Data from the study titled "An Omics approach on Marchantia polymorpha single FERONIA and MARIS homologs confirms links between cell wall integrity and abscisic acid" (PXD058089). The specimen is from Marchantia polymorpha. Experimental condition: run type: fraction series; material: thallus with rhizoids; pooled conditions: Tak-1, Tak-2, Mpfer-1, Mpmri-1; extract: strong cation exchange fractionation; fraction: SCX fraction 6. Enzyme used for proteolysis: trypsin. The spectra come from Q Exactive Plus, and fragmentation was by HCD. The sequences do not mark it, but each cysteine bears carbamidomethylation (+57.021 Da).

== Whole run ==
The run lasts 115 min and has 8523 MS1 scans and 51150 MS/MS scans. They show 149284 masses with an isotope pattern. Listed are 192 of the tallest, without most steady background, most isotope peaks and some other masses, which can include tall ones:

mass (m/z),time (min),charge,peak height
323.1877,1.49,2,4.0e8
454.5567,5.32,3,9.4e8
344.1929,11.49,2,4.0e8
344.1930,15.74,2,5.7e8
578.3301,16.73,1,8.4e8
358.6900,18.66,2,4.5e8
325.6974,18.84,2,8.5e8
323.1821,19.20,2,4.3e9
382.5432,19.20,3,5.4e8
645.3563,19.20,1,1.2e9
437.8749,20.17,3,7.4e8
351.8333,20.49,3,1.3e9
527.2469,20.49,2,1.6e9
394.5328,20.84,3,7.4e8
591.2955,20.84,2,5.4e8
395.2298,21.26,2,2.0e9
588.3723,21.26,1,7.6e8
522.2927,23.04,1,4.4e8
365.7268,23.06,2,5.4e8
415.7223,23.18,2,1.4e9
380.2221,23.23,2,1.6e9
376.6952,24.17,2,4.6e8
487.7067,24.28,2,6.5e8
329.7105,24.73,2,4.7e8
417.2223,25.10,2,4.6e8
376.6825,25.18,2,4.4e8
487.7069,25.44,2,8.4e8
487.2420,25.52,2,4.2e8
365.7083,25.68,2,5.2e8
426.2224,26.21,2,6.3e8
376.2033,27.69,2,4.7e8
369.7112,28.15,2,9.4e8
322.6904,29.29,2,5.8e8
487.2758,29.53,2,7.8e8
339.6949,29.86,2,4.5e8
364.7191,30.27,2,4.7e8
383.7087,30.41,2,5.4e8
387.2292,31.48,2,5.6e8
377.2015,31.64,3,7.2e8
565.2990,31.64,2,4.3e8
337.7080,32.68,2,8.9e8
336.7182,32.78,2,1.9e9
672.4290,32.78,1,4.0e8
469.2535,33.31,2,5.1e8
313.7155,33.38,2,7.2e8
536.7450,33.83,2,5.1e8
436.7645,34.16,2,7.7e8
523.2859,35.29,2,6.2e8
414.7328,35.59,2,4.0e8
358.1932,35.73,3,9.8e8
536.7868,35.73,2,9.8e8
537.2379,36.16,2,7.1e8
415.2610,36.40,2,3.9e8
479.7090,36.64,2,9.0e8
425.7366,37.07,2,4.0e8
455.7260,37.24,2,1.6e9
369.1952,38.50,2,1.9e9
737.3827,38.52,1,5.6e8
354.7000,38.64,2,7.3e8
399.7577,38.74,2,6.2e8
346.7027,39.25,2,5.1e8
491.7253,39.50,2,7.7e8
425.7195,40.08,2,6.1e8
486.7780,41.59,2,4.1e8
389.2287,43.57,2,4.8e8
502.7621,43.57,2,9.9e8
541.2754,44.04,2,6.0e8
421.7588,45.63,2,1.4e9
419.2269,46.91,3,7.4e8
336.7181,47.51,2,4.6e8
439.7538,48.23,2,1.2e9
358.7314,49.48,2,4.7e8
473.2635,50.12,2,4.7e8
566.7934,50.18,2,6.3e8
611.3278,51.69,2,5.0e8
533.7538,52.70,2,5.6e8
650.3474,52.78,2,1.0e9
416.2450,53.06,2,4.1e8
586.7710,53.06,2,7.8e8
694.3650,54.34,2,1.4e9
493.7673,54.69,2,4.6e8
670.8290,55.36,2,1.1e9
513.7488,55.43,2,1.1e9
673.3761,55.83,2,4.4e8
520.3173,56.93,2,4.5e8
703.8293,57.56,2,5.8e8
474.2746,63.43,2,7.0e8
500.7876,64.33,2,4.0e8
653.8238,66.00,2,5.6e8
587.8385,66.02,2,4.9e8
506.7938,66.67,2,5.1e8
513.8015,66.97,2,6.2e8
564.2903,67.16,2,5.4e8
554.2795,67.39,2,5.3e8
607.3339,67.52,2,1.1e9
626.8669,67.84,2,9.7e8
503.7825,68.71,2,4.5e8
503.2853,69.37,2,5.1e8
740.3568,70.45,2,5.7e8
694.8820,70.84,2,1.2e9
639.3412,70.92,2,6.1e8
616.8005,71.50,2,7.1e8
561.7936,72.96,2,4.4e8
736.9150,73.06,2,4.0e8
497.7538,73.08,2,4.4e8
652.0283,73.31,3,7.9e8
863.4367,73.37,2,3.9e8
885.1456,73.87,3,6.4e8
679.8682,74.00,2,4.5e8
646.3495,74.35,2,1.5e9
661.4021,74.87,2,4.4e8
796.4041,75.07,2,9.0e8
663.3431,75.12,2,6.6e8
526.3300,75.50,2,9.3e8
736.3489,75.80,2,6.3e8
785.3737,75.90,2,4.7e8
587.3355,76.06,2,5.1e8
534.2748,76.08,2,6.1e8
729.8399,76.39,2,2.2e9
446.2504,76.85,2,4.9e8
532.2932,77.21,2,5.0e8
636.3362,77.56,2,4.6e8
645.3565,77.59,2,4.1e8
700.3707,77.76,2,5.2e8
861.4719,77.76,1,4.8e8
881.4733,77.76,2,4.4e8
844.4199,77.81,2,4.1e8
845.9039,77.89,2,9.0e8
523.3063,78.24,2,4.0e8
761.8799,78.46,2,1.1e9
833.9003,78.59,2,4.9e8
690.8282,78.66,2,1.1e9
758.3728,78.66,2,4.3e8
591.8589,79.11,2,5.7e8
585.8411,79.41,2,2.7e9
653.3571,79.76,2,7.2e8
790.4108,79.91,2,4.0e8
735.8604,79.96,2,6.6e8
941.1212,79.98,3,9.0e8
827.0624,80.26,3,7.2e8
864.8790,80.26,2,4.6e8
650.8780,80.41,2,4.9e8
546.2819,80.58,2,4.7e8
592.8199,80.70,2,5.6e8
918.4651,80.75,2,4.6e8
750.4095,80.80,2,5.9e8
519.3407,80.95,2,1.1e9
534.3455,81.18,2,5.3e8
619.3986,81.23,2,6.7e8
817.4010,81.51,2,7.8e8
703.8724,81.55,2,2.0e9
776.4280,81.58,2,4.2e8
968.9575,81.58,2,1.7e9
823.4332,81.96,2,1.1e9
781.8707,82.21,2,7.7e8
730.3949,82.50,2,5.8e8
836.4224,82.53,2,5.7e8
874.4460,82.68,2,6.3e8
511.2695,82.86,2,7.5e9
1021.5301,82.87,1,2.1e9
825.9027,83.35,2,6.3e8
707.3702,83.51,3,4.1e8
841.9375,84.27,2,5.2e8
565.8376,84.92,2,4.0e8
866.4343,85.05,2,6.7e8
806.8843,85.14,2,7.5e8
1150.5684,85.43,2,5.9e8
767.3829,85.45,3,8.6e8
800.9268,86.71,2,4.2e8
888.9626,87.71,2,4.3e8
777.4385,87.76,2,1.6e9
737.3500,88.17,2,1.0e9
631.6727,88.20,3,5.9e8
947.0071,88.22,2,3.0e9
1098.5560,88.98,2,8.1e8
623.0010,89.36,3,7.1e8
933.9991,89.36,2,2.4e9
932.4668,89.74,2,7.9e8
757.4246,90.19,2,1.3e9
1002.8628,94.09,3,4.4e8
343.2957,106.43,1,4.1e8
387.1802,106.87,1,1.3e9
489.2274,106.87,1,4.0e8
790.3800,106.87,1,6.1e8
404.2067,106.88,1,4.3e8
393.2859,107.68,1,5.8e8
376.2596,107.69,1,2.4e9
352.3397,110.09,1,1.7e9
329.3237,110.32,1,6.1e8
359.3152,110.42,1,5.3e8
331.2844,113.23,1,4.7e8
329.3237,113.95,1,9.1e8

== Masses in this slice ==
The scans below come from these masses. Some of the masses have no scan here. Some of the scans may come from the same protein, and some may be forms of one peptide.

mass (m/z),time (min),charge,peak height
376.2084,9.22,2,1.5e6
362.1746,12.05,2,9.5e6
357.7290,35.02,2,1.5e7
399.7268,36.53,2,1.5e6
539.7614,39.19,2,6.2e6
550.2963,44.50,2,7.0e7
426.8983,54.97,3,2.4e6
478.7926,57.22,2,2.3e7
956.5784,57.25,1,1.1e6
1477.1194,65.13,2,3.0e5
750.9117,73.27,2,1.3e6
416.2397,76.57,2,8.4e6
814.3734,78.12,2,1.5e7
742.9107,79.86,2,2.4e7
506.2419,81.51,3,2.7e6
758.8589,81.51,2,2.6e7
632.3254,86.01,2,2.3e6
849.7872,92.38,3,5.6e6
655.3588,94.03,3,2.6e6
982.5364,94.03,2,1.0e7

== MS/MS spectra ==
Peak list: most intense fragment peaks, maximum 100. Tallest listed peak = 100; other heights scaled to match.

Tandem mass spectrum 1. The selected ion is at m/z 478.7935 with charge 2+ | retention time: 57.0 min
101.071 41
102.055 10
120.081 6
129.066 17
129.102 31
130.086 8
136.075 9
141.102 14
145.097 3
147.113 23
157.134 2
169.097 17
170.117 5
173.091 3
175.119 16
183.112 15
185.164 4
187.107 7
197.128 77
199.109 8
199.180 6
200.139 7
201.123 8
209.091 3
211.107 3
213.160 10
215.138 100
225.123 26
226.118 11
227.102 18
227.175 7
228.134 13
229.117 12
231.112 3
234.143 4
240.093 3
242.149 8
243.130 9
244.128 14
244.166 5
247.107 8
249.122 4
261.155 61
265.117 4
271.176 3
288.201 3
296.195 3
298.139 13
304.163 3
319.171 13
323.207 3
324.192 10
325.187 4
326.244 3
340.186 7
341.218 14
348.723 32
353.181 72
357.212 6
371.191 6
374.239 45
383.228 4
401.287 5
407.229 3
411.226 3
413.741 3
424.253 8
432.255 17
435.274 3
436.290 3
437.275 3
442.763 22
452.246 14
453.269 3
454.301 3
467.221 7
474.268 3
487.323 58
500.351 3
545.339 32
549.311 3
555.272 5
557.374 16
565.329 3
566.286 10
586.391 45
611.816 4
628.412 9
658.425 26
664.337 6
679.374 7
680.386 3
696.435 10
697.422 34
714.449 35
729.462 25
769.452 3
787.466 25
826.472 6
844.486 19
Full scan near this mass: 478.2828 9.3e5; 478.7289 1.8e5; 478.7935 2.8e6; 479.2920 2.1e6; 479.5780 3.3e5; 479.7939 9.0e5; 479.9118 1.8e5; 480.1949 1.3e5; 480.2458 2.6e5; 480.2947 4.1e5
Identified fragments: y1 +K (147.113); y2 +N (261.155); y3 +L (374.239); y4 +L (487.323); y4++ (244.166); y5 +V (586.391); y6 +Q (714.449); b2 +EI (243.130); b3 +Q (371.191); y1-H2O (129.102); y1-NH3 (130.086); y2-NH3 (244.128); y3-NH3 (357.212); y6-NH3 (697.422); b2-H2O (225.123); b3-H2O (353.181); b4-H2O (452.246); b5-H2O (565.329); a1 (102.055); a2 (215.138); int VL-CO (185.164); int LL-CO (199.180); int QV-CO (200.139); int VL (213.160); int LL (227.175); int QV (228.134); int IQ (242.149); int VLL (326.244); int IQV (341.218); int IQVL (454.301); imm(Q) (101.071)
Peptide: EIQVLLNK (almost certain, 99%)
Source protein: CBS domain-containing protein (AXG93_961s1140, A0A176VRD4)
Looks chimeric with: APEILLGSR, 2+, precursor 478.28. Ions: b2 (169.097); y1 (175.119); b3 (298.139); y3 (319.171); b4 (411.226); y4 (432.255); y5 (545.339); y6 (658.425); y7 (787.466)

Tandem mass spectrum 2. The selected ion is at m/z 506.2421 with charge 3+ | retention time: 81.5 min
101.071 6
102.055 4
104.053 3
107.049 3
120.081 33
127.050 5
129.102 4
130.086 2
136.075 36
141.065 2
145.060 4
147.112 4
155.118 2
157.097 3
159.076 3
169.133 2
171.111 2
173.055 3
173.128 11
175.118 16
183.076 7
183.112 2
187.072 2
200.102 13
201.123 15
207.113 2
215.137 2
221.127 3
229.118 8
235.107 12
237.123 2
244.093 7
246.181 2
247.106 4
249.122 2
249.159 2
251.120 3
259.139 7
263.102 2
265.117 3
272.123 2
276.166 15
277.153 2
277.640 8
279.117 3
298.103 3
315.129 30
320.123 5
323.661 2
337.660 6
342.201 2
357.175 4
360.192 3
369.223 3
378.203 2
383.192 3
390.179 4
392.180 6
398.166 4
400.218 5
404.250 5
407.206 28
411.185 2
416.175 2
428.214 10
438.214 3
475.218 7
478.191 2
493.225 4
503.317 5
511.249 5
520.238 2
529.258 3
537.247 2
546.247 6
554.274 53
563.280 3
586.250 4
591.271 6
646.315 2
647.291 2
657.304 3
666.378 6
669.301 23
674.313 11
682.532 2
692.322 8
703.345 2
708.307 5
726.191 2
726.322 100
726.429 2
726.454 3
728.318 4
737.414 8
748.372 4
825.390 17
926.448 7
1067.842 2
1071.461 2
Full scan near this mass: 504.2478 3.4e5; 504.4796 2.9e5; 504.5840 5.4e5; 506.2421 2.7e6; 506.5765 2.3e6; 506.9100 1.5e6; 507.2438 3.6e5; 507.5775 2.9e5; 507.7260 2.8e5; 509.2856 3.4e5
Identified fragments: y1 +R (175.118); y2 +T (276.166); y3 +M (407.206); y4 +F (554.274); y4++ (277.640); y5 +D (669.301); y6 +G (726.322); y7 +V (825.390); b2 +AQ (200.102); b3 +D (315.129); b4 +L (428.214); b5 +Y (591.271); b6 +T (692.322); y2-NH3 (259.139); y3-NH3 (390.179); y4-NH3 (537.247); y6-H2O (708.307); b2-NH3 (183.076); b3-NH3 (298.103); b4-NH3 (411.185); b6-H2O (674.313); a4 (400.218); a5 (563.280); int VG-CO (129.102); int GD-CO (145.060); int VG (157.097); int GD (173.055); int TV-CO (173.128); int TV-H2O (183.112); int TV (201.123); int DL (229.118); int DF-CO (235.107); int YT-CO (237.123); int QD (244.093); int YT-H2O (247.106); int LY-CO (249.159); int FM-CO (251.120); int DF (263.102); int YT (265.117); int VGD (272.123); int LY (277.153); int FM (279.117); int GDF (320.123); int QDL (357.175); int LYT-H2O (360.192); int LYT (378.203); int DLY (392.180); int DLYT (493.225); int QDLY (520.238); imm(Q) (101.071); imm(M) (104.053); imm(F) (120.081); imm(Y) (136.075)
Peptide: AQDLYTVGDFMTR (almost certain, 99%)
Source protein: CBS domain-containing protein (AXG93_961s1140, A0A176VRD4)

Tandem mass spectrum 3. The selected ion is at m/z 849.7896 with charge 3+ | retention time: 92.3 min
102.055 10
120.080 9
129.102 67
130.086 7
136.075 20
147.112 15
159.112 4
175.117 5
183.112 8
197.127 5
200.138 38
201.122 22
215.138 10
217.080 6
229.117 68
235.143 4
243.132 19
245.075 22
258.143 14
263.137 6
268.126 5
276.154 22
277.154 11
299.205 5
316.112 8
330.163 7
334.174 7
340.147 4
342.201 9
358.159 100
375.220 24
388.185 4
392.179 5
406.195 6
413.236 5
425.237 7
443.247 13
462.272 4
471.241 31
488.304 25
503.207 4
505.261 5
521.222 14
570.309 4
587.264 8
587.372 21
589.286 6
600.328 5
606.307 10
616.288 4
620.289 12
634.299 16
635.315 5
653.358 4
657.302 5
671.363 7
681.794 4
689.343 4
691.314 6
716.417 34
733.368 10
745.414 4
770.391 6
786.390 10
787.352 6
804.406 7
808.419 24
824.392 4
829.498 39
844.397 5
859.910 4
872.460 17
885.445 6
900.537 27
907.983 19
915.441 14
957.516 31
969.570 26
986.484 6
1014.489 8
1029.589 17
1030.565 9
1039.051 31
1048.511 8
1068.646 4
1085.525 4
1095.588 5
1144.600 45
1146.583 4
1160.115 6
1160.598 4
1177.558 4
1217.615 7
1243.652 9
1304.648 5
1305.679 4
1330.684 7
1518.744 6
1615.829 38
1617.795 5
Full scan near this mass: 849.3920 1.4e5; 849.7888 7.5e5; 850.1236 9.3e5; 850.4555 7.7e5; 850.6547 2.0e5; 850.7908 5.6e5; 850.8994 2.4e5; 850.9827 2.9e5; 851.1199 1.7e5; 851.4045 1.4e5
Identified fragments: y1 +K (147.112); y2 +E (276.154); y3 +V (375.220); y4 +L (488.304); y5 +V (587.372); y6 +E (716.417); y7 +L (829.498); y8 +A (900.537); y10 +DE (1144.600); y11 +V (1243.652); y12 +S (1330.684); y15 +PST (1615.829); y15++ (808.419); y16++ +K (872.460); y17++ +A (907.983); y18++ +V (957.516); y19++ +Y (1039.051); y20++ +L (1095.588); y21++ +E (1160.115); y22++ +D (1217.615); b2 +LD (229.117); b3 +E (358.159); b4 +L (471.241); b5 +Y (634.299); b6 +V (733.368); b7 +A (804.406); b12 (1304.648); b14 +VD (1518.744); b15++ +E (824.392); b16++ +A (859.910); y1-H2O (129.102); y1-NH3 (130.086); y2-H2O (258.143); b3-H2O (340.147); b5-H2O (616.288); b7-H2O (786.390); a2 (201.122); a3 (330.163); a4 (443.247); a5 (606.307); int AK (200.138); int EL-CO (215.138); int DE-CO (217.080); int YV-CO (235.143); int EL (243.132); int DE (245.075); int YV (263.137); int LY (277.154); int VAK (299.205); int DEA (316.112); int YVA (334.174); int LEV (342.201); int ELY-H2O (388.185); int ELY (406.195); int ALEV (413.236); int ELYV (505.261); int DELY (521.222); int PSTSVD (587.264); imm(E) (102.055); imm(Y) (136.075)
Peptide: LDELYVAKPSTSVDEALEVLVEK (almost certain, 99%)
Source protein: CBS domain-containing protein (AXG93_961s1140, A0A176VRD4)

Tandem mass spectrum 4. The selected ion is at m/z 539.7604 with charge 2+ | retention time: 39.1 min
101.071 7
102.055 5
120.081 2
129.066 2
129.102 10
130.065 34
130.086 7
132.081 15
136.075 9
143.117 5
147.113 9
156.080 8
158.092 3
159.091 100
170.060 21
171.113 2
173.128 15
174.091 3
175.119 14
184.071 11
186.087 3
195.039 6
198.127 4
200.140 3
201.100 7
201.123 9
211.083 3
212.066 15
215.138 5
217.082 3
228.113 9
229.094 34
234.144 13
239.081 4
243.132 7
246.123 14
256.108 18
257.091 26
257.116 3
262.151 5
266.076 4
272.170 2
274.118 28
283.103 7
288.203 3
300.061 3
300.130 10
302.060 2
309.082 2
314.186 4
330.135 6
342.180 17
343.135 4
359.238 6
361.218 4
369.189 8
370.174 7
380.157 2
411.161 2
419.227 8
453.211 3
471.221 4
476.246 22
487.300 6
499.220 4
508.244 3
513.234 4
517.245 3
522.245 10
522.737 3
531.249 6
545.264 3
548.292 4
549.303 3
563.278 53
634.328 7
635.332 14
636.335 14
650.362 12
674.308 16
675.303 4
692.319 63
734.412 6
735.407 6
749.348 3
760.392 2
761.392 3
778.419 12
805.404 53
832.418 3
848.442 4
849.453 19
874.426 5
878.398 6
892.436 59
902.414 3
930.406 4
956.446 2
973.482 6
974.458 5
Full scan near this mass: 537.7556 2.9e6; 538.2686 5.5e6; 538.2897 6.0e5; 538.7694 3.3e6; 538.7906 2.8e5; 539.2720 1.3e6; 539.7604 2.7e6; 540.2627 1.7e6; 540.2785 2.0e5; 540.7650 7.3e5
Identified fragments: y1 +K (147.113); y2 +S (234.144); y4 +GQ (419.227); y5 +G (476.246); y6 +S (563.278); y7 +E (692.319); y8 +I (805.404); y9 +S (892.436); b2 +WS (274.118); y1-H2O (129.102); y1-NH3 (130.086); y6-H2O (545.264); y7-H2O (674.308); y9-H2O (874.426); b2-H2O (256.108); b3-H2O (369.189); a2 (246.123); p-NH3++ (531.249); int GQ-CO (158.092); int SI-CO (173.128); int GQ (186.087); int SI (201.123); int IE-CO (215.138); int ES (217.082); int IE (243.132); imm(Q) (101.071); imm(E) (102.055); imm(W) (159.091)
Peptide: WSIESGGQSK (almost certain, 99%)
Source protein: Golgi to ER traffic protein 4 homolog (AXG93_154s1640, A0A176VII4)

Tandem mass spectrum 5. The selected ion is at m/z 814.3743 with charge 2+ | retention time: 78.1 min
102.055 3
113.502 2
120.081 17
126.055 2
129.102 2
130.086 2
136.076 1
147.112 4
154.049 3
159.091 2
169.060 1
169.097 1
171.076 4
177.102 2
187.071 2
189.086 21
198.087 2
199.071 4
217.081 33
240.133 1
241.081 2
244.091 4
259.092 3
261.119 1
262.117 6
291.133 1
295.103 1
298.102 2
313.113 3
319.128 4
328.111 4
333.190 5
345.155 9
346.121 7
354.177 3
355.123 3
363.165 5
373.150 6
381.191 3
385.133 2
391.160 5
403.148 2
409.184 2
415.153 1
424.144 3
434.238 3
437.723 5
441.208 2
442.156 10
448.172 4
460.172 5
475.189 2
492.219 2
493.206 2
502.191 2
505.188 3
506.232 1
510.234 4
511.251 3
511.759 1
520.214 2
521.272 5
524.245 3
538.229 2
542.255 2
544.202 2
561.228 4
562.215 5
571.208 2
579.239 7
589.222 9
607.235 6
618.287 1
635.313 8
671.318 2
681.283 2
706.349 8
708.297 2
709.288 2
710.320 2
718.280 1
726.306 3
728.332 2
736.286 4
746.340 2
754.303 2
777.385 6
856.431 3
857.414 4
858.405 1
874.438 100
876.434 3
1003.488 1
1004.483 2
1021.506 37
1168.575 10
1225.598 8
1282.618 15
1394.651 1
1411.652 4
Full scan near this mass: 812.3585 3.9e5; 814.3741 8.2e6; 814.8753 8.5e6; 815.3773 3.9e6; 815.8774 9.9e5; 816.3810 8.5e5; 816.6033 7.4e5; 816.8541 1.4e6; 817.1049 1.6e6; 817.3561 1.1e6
Identified fragments: y1 +K (147.112); y2 +W (333.190); y3 +T (434.238); y4 +S (521.272); y5 +N (635.313); y6 +A (706.349); y7 +A (777.385); y8 +P (874.438); y8++ (437.723); y9 +F (1021.506); y9++ (511.251); y10 +F (1168.575); y11 +G (1225.598); y12 +G (1282.618); y13 +E (1411.652); b2 +SE (217.081); b3 +E (346.121); b4 +G (403.148); b6 +GF (607.235); b7 +F (754.303); y1-H2O (129.102); y1-NH3 (130.086); y5-NH3 (618.287); y8-H2O (856.431); y8-NH3 (857.414); y9-H2O (1003.488); y9-NH3 (1004.483); b2-H2O (199.071); b3-H2O (328.111); b4-H2O (385.133); b5-H2O (442.156); b6-H2O (589.222); b7-H2O (736.286); a2 (189.086); a6 (579.239); a7 (726.306); int EG-H2O (169.060); int PA (169.097); int EG (187.071); int PAA (240.133); int EE-H2O (241.081); int EGG (244.091); int EE (259.092); int GGF (262.117); int PAAN (354.177); int EGGF (391.160); int GGFF (409.184); int PAANS (441.208); int PAANST (542.255); imm(E) (102.055); imm(F) (120.081); imm(W) (159.091)
Peptide: SEEGGFFPAANSTWK (almost certain, 99%)
Source protein: CBS domain-containing protein (AXG93_961s1140, A0A176VRD4)

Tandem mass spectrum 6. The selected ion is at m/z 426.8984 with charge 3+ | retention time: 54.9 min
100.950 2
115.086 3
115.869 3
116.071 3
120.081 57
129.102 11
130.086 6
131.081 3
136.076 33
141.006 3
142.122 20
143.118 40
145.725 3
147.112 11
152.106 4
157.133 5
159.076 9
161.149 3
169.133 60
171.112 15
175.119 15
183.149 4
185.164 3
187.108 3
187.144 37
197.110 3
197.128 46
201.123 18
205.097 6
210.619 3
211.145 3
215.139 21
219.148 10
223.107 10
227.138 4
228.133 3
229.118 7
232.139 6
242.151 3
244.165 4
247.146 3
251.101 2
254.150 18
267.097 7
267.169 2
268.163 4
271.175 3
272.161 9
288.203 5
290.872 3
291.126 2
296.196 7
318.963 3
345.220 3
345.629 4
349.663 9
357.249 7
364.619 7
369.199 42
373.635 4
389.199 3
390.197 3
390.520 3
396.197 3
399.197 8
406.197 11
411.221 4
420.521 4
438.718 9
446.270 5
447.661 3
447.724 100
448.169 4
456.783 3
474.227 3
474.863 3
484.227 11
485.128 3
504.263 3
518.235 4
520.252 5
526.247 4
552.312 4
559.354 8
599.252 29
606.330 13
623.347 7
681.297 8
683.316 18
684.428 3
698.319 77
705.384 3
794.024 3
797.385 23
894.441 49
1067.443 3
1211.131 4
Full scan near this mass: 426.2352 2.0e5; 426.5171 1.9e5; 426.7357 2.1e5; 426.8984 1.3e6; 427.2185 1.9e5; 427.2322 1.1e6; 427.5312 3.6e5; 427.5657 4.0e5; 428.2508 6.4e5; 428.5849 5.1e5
Identified fragments: y1 +R (175.119); y2 +G (232.139); y3 +H (369.199); y4 +D (484.227); y5 +D (599.252); y6 +V (698.319); y6++ (349.663); y7 +V (797.385); y7++ (399.197); y8 +P (894.441); y8++ (447.724); y9++ +L (504.263); b2 +IT (215.139); b3 +G (272.161); y5-H2O++ (291.126); y6-NH3 (681.297); y8-H2O++ (438.718); b2-H2O (197.128); b3-H2O (254.150); a2 (187.144); a3 (244.165); int TG-CO (131.081); int GL-CO (143.118); int TG (159.076); int GL (171.112); int LP-CO (183.149); int LP (211.145); int GLP (268.163); int PVV (296.196); int PVVD (411.221); int PVVDD (526.247)
Peptide: ITGLPVVDDHGR (almost certain, 99%)
Source protein: CBS domain-containing protein (AXG93_961s1140, A0A176VRD4)

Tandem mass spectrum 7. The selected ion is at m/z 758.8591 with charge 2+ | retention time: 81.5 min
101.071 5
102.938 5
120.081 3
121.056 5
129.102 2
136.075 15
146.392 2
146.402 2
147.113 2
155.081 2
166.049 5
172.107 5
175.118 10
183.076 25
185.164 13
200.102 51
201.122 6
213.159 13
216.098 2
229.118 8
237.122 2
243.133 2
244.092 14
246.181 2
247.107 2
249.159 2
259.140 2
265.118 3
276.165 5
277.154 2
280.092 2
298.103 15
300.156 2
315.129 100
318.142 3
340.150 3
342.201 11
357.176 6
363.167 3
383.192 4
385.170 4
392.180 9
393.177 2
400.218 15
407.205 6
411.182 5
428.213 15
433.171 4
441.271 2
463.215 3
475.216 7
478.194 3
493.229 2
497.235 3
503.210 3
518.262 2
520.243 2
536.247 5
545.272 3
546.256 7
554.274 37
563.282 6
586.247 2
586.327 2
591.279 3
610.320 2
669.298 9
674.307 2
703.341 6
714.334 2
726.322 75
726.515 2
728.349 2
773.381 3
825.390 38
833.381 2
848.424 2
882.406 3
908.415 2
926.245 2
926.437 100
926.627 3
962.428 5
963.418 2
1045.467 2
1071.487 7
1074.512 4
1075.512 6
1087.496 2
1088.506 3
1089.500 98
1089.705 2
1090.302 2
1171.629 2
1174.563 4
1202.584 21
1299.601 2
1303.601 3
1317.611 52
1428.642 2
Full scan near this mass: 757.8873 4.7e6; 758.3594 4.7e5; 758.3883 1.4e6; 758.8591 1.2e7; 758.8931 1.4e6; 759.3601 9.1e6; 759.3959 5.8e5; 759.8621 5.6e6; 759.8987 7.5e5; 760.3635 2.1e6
Same neutral mass as scan 2, at another charge and at about the same time. Shared peaks include that scan's b5, y1, y2, y3, y4, y5, y6 and y7.
Identified fragments: y1 +R (175.118); y2 +T (276.165); y3 +M (407.205); y4 +F (554.274); y5 +D (669.298); y6 +G (726.322); y7 +V (825.390); y8 +T (926.437); y9 +Y (1089.500); y10 +L (1202.584); y11 +D (1317.611); b2 +AQ (200.102); b3 +D (315.129); b4 +L (428.213); b5 +Y (591.279); y2-NH3 (259.140); y9-H2O (1071.487); y9-H2O++ (536.247); y11-H2O (1299.601); y12-NH3 (1428.642); y12-H2O++ (714.334); b2-NH3 (183.076); b3-NH3 (298.103); b4-NH3 (411.182); b6-H2O (674.307); b7-H2O (773.381); a2 (172.107); a4 (400.218); a5 (563.282); int TV (201.122); int QD-CO (216.098); int DL (229.118); int YT-CO (237.122); int QD (244.092); int YT-H2O (247.107); int LY-CO (249.159); int YT (265.118); int LY (277.154); int QDL (357.176); int DLY (392.180); int DLYT (493.229); imm(Q) (101.071); imm(F) (120.081); imm(Y) (136.075)
Peptide: AQDLYTVGDFMTR (almost certain, 99%)
Source protein: CBS domain-containing protein (AXG93_961s1140, A0A176VRD4)

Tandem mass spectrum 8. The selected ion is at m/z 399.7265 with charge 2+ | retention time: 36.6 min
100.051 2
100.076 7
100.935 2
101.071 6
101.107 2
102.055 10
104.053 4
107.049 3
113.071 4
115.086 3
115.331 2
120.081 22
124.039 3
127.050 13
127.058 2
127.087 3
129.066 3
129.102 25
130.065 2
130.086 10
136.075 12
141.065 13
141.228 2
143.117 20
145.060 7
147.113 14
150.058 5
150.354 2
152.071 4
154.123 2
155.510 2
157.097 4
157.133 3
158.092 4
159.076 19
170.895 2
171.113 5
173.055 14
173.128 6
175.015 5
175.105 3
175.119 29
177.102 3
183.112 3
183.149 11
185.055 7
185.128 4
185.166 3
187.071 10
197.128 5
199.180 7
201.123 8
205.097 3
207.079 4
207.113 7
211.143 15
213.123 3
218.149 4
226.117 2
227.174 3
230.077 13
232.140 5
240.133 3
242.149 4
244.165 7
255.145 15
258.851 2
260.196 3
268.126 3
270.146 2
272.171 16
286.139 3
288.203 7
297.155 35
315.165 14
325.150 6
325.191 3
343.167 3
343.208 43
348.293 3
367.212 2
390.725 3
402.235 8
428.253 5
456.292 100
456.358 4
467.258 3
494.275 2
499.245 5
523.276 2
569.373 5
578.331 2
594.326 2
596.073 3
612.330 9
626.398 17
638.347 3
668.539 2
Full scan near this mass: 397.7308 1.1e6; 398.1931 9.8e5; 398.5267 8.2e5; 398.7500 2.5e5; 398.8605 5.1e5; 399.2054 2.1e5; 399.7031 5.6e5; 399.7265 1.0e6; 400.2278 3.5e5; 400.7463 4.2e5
Identified fragments: y1 +R (175.119); y2 +P (272.171); y3 +A (343.208); y4 +L (456.292); y5 +L (569.373); y6 +G (626.398); b2 +GD (173.055); b3 +G (230.077); y1-NH3 (158.092); y2-NH3 (255.145); b4-H2O (325.150); a2 (145.060); p-H2O++ (390.725); int DGL (286.139)
Peptide: GDGLLAPR (almost certain, 99%)
Source protein: Rhodanese domain-containing protein (Mp_5g13200, A0AAF6BHV6)

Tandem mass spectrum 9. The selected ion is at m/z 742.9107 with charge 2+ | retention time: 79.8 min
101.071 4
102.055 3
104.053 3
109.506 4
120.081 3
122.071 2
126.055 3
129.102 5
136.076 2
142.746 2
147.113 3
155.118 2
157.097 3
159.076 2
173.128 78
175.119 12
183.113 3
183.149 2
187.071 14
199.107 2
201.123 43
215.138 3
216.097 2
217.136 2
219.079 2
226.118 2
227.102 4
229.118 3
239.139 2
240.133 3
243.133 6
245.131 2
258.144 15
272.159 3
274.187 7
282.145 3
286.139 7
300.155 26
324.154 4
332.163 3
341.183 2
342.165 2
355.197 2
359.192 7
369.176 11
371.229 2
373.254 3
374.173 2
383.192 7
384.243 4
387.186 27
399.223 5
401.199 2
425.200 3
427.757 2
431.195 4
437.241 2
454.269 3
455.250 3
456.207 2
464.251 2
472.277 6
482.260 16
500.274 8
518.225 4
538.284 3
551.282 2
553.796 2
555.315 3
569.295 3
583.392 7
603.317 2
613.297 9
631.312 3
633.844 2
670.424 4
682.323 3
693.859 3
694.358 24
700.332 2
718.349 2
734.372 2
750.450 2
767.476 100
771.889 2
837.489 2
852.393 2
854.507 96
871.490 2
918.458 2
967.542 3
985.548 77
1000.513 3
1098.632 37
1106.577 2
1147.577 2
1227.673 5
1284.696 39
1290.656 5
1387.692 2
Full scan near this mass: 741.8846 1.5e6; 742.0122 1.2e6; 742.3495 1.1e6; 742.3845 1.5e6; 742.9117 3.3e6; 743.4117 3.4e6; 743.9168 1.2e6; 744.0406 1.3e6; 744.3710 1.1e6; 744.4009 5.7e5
Identified fragments: y1 +R (175.119); y2 +V (274.187); y3 +V (373.254); y5 +PL (583.392); y6 +S (670.424); y7 +P (767.476); y7++ (384.243); y8 +S (854.507); y8++ (427.757); y9 +M (985.548); y10 +L (1098.632); y11 +E (1227.673); y12 +G (1284.696); b2 +TV (201.123); b3 +G (258.144); b4 +E (387.186); b5 +L (500.274); b6 +M (631.312); b7 +S (718.349); y7-NH3 (750.450); y9-H2O (967.542); y12-H2O++ (633.844); b2-H2O (183.113); b3-H2O (240.133); b4-H2O (369.176); b5-H2O (482.260); b6-H2O (613.297); b7-H2O (700.332); a2 (173.128); a4 (359.192); a5 (472.277); a6 (603.317); int VG-CO (129.102); int VG (157.097); int GE-CO (159.076); int GE (187.071); int EL-CO (215.138); int LM-CO (217.136); int MS (219.079); int EL (243.133); int LM (245.131); int PSP (282.145); int VGE (286.139); int GEL (300.155); int LMS (332.163); int ELM (374.173); int VGEL (399.223); int GELM (431.195); imm(E) (102.055); imm(M) (104.053)
Peptide: TVGELMSPSPLVVR (almost certain, 99%)
Source protein: CBS domain-containing protein (AXG93_961s1140, A0A176VRD4)

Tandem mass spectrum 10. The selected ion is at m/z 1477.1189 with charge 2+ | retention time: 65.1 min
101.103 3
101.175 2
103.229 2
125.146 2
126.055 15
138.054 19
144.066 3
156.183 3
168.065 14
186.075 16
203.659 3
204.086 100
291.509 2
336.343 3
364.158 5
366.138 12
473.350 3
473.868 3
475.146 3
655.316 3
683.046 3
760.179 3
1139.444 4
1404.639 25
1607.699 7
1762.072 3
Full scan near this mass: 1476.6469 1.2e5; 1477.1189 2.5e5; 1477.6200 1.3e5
Identified fragments: none made
Peptide: unassigned

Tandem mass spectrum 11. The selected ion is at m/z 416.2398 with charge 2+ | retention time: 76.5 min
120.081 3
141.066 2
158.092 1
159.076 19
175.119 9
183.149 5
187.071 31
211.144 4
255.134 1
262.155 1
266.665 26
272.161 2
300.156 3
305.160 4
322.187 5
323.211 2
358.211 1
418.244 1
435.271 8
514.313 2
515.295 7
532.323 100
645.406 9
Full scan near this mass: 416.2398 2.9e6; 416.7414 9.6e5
Identified fragments: y1 +R (175.119); y2 +F (322.187); y3 +L (435.271); y4 +P (532.323); y4++ (266.665); y5 +L (645.406); y5++ (323.211); b2 +DA (187.071); b3 +L (300.156); y1-NH3 (158.092); y2-NH3 (305.160); y3-NH3 (418.244); y4-H2O (514.313); y4-NH3 (515.295); a2 (159.076); a3 (272.161); int LP-CO (183.149); int LP (211.144); int PLF (358.211); imm(F) (120.081)
Peptide: DALPLFR (almost certain, 99%)
Source protein: Golgi to ER traffic protein 4 homolog (AXG93_154s1640, A0A176VII4)

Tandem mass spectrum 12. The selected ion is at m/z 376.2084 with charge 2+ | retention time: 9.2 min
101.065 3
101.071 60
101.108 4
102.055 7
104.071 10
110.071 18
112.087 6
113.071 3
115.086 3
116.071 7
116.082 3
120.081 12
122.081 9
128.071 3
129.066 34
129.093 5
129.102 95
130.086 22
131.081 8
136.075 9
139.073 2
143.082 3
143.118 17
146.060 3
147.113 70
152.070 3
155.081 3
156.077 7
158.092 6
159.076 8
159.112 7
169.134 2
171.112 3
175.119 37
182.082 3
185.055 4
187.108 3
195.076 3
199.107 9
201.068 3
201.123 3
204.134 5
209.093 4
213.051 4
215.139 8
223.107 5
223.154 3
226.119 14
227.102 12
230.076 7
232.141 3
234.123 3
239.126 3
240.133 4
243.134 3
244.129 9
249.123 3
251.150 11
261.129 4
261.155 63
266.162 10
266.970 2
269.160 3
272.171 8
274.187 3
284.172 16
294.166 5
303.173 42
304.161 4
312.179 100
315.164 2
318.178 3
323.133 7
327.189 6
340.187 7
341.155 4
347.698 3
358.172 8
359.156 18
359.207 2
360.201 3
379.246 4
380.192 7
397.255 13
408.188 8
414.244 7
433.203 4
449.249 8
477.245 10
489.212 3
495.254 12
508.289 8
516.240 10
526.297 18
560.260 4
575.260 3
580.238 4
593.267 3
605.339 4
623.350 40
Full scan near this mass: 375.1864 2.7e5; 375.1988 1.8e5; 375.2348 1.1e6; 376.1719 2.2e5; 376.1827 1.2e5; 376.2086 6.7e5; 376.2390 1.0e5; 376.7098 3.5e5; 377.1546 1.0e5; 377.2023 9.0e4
Identified fragments: y1 +K (147.113); y2 +H (284.172); y3 +L (397.255); y4 +E (526.297); y5 +P (623.350); y5++ (312.179); y6++ +A (347.698); b2 +GA (129.066); b3 +P (226.119); y1-H2O (129.102); y1-NH3 (130.086); y2-H2O (266.162); y3-H2O (379.246); y4-H2O (508.289); y5-H2O (605.339); y5-H2O++ (303.173); a2 (101.071); int PE-CO (199.107); int PE-H2O (209.093); int EL-CO (215.139); int LH-CO (223.154); int PE (227.102); int EL (243.134); int LH (251.150); int PEL (340.187); int ELH (380.192); int PELH (477.245); imm(K) (101.108); imm(E) (102.055); imm(H) (110.071)
Peptide: GAPELHK (highly likely, 95%)
Source protein: Golgi to ER traffic protein 4 homolog (AXG93_154s1640, A0A176VII4)

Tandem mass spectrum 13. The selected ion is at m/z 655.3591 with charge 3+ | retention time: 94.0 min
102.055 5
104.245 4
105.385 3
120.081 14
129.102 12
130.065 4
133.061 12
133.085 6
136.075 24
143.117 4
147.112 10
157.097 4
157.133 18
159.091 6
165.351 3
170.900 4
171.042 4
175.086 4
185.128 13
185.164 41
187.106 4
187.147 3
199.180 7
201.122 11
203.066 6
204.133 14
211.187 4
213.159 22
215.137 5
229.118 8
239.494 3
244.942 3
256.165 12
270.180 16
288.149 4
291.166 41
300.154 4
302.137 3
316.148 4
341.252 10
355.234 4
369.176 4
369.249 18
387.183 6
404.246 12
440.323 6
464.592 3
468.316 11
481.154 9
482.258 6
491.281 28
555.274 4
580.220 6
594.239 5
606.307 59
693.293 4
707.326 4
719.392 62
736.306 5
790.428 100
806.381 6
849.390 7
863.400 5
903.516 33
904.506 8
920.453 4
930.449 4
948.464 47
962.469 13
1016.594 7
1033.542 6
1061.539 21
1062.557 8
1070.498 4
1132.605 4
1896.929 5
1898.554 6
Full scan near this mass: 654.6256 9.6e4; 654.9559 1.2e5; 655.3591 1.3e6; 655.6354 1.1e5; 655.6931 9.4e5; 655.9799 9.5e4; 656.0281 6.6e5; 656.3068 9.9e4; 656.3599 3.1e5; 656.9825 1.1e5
Identified fragments: y1 +K (147.112); y2 +G (204.133); y3 +S (291.166); y4 +I (404.246); y5 +S (491.281); y6 +D (606.307); y7 +L (719.392); y8 +A (790.428); y9 +L (903.516); y10 +L (1016.594); b2 +LV (213.159); b3 +G (270.180); b4 +V (369.249); b5 +V (468.316); b9 (948.464); b10 +L (1061.539); y1-H2O (129.102); y2-NH3 (187.106); b9-H2O (930.449); a2 (185.164); a4 (341.252); a5 (440.323); int VG (157.097); int LA-CO (157.133); int LA (185.128); int SI (201.122); int SD (203.066); int DL (229.118); int VGV (256.165); int ALD (300.154); int LDS (316.148); int VGVV (355.234); int ALDS (387.183); int SDYD (481.154); imm(Y) (136.075)
Peptide: LVGVVSDYDLLALDSISGK (almost certain, 99%)
Source protein: CBS domain-containing protein (AXG93_961s1140, A0A176VRD4)

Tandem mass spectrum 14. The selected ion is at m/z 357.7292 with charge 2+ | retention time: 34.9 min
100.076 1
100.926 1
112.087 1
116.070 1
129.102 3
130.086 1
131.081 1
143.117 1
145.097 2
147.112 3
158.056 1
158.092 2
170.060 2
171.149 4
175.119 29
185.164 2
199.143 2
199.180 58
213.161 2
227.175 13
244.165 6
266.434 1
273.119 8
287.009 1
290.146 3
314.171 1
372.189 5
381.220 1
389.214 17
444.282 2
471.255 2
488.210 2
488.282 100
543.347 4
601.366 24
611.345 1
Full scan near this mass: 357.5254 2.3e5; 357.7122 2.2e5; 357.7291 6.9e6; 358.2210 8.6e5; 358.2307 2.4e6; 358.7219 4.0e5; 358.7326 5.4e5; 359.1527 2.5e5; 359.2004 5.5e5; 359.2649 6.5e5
Identified fragments: y1 +K (147.112); y5 (488.282); y6 +L (601.366); b2 +IL (227.175); y1-H2O (129.102); y1-NH3 (130.086); y5-NH3 (471.255); b4-NH3 (381.220); a2 (199.180)
Peptide: ILNGGLK (less likely, 30%)
Source protein: Rhodanese domain-containing protein (Mp_5g13200, A0AAF6BHV6), if the peptide is right

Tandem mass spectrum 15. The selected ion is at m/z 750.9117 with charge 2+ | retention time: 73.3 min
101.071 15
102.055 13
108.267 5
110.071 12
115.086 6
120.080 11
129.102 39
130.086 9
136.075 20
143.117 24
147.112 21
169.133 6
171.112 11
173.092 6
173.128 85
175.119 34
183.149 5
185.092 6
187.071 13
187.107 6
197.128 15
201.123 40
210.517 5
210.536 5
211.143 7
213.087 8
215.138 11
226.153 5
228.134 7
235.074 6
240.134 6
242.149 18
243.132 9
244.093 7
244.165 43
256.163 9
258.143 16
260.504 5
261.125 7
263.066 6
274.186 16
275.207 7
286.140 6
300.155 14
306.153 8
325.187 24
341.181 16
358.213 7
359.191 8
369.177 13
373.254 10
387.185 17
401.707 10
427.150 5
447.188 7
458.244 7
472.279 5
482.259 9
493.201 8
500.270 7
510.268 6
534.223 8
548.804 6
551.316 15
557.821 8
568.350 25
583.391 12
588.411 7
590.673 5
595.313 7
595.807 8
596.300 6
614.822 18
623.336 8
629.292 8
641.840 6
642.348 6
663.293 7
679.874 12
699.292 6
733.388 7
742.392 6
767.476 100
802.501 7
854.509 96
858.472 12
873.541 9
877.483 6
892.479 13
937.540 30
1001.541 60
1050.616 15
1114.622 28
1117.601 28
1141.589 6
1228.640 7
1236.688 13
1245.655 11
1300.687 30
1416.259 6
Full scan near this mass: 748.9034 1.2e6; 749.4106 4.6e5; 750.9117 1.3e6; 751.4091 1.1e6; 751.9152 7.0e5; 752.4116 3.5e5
Against scan 9, this peptide measures about 16.00 Da heavier. Shared peaks include scan 9's b4, b5, y1, y2, y3, y5, y7 and y8. Shifted by that mass: scan 9's y9 to 1001.541, y10 to 1114.622, y12 to 1300.687.
Identified fragments: y1 +R (175.119); y2 +V (274.186); y3 +V (373.254); y5 +PL (583.391); y7 +PS (767.476); y8 +S (854.509); y9 +M(+15.99) (1001.541); y10 +L (1114.622); y10++ (557.821); y12 +GE (1300.687); b2 +TV (201.123); b3 +G (258.143); b4 +E (387.185); b5 +L (500.270); y9-CH4SO (937.540); y10-H2O++ (548.804); y12-CH4SO (1236.688); y12-H2O++ (641.840); b3-H2O (240.134); b4-H2O (369.177); b5-H2O (482.259); b6-H2O (629.292); a2 (173.128); a4 (359.191); p-NH3++ (742.392); int PL-CO (183.149); int SP (185.092); int GE (187.071); int PL (211.143); int EL-CO (215.138); int M(+15.99)S (235.074); int EL (243.132); int LM(+15.99) (261.125); int VGE (286.140); int GEL (300.155); int GELM(+15.99) (447.188); imm(E) (102.055)
Peptide: TVGELM(+15.99)SPSPLVVR (almost certain, 99%)
Source protein: CBS domain-containing protein (AXG93_961s1140, A0A176VRD4)

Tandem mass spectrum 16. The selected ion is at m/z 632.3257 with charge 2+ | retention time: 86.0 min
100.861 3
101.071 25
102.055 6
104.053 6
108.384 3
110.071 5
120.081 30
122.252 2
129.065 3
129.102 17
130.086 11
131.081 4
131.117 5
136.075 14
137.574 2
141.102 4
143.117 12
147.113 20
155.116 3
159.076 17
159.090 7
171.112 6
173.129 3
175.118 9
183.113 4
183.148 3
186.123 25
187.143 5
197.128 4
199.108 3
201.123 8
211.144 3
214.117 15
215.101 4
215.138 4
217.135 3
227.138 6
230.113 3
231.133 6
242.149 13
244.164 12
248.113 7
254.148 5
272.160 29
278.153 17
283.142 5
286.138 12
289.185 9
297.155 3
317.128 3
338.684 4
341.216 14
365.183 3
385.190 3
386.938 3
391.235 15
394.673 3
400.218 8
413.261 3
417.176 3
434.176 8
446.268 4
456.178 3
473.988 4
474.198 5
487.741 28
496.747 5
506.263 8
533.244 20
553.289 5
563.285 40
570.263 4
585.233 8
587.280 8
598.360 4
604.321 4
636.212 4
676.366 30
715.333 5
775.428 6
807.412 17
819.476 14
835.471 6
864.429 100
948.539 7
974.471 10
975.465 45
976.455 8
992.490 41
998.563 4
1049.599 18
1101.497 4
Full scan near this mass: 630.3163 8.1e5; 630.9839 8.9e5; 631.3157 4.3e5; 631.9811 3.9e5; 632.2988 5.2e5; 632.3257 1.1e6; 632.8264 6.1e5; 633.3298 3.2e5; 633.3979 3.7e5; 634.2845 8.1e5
Identified fragments: y1 +K (147.113); y2 +M (278.153); y3 +I (391.235); y4 +D (506.263); y5 +G (563.285); y6 +L (676.366); y6++ (338.684); y7 +M (807.412); y8 +G (864.429); y9 +Q (992.490); y9++ (496.747); y10++ +I (553.289); b2 +TG (159.076); b3 +I (272.160); b4 +Q (400.218); y1-H2O (129.102); y1-NH3 (130.086); y9-H2O (974.471); y9-NH3 (975.465); y9-H2O++ (487.741); b3-H2O (254.148); b6-H2O (570.263); a2 (131.081); a3 (244.164); int GI-CO (143.117); int GI (171.112); int IQ (242.149); int LGD (286.138); int QGM (317.128); int MLGD (417.176); imm(Q) (101.071); imm(M) (104.053)
Peptide: TGIQGMLGDIMK (almost certain, 99%)
Source protein: Golgi to ER traffic protein 4 homolog (AXG93_154s1640, A0A176VII4)

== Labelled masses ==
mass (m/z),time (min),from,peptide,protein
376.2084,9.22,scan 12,GAPELHK,Golgi to ER traffic protein 4 homolog (A0A176VII4)
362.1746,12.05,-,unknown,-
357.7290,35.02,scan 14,ILNGGLK (only a guess),"Rhodanese domain-containing protein (A0AAF6BHV6), if the peptide is right"
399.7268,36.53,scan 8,GDGLLAPR,Rhodanese domain-containing protein (A0AAF6BHV6)
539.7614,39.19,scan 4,WSIESGGQSK,Golgi to ER traffic protein 4 homolog (A0A176VII4)
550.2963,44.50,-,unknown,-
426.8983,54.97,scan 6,ITGLPVVDDHGR,CBS domain-containing protein (A0A176VRD4)
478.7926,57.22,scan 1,EIQVLLNK,CBS domain-containing protein (A0A176VRD4)
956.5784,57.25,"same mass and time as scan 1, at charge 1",EIQVLLNK,CBS domain-containing protein (A0A176VRD4)
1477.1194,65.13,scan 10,unknown,-
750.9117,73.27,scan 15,TVGELM(+15.99)SPSPLVVR,CBS domain-containing protein (A0A176VRD4)
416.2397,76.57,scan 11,DALPLFR,Golgi to ER traffic protein 4 homolog (A0A176VII4)
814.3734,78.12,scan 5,SEEGGFFPAANSTWK,CBS domain-containing protein (A0A176VRD4)
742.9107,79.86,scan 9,TVGELMSPSPLVVR,CBS domain-containing protein (A0A176VRD4)
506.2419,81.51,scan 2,AQDLYTVGDFMTR,CBS domain-containing protein (A0A176VRD4)
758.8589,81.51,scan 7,AQDLYTVGDFMTR,CBS domain-containing protein (A0A176VRD4)
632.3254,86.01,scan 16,TGIQGMLGDIMK,Golgi to ER traffic protein 4 homolog (A0A176VII4)
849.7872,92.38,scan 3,LDELYVAKPSTSVDEALEVLVEK,CBS domain-containing protein (A0A176VRD4)
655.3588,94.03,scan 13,LVGVVSDYDLLALDSISGK,CBS domain-containing protein (A0A176VRD4)
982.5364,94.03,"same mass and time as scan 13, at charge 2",LVGVVSDYDLLALDSISGK,CBS domain-containing protein (A0A176VRD4)

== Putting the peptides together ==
- Scans 1, 2, 3, 5, 6, 7, 9, 13 and 15: 7 peptides of CBS domain-containing protein (AXG93_961s1140, A0A176VRD4). These scans cover residues 93-128, 130-160, 162-176, 180-187 and 192-205 of its 265 residues.
- Scans 4, 11, 12 and 16: 4 peptides of Golgi to ER traffic protein 4 homolog (AXG93_154s1640, A0A176VII4). These scans cover residues 141-157, 258-264 and 298-309 of its 322 residues.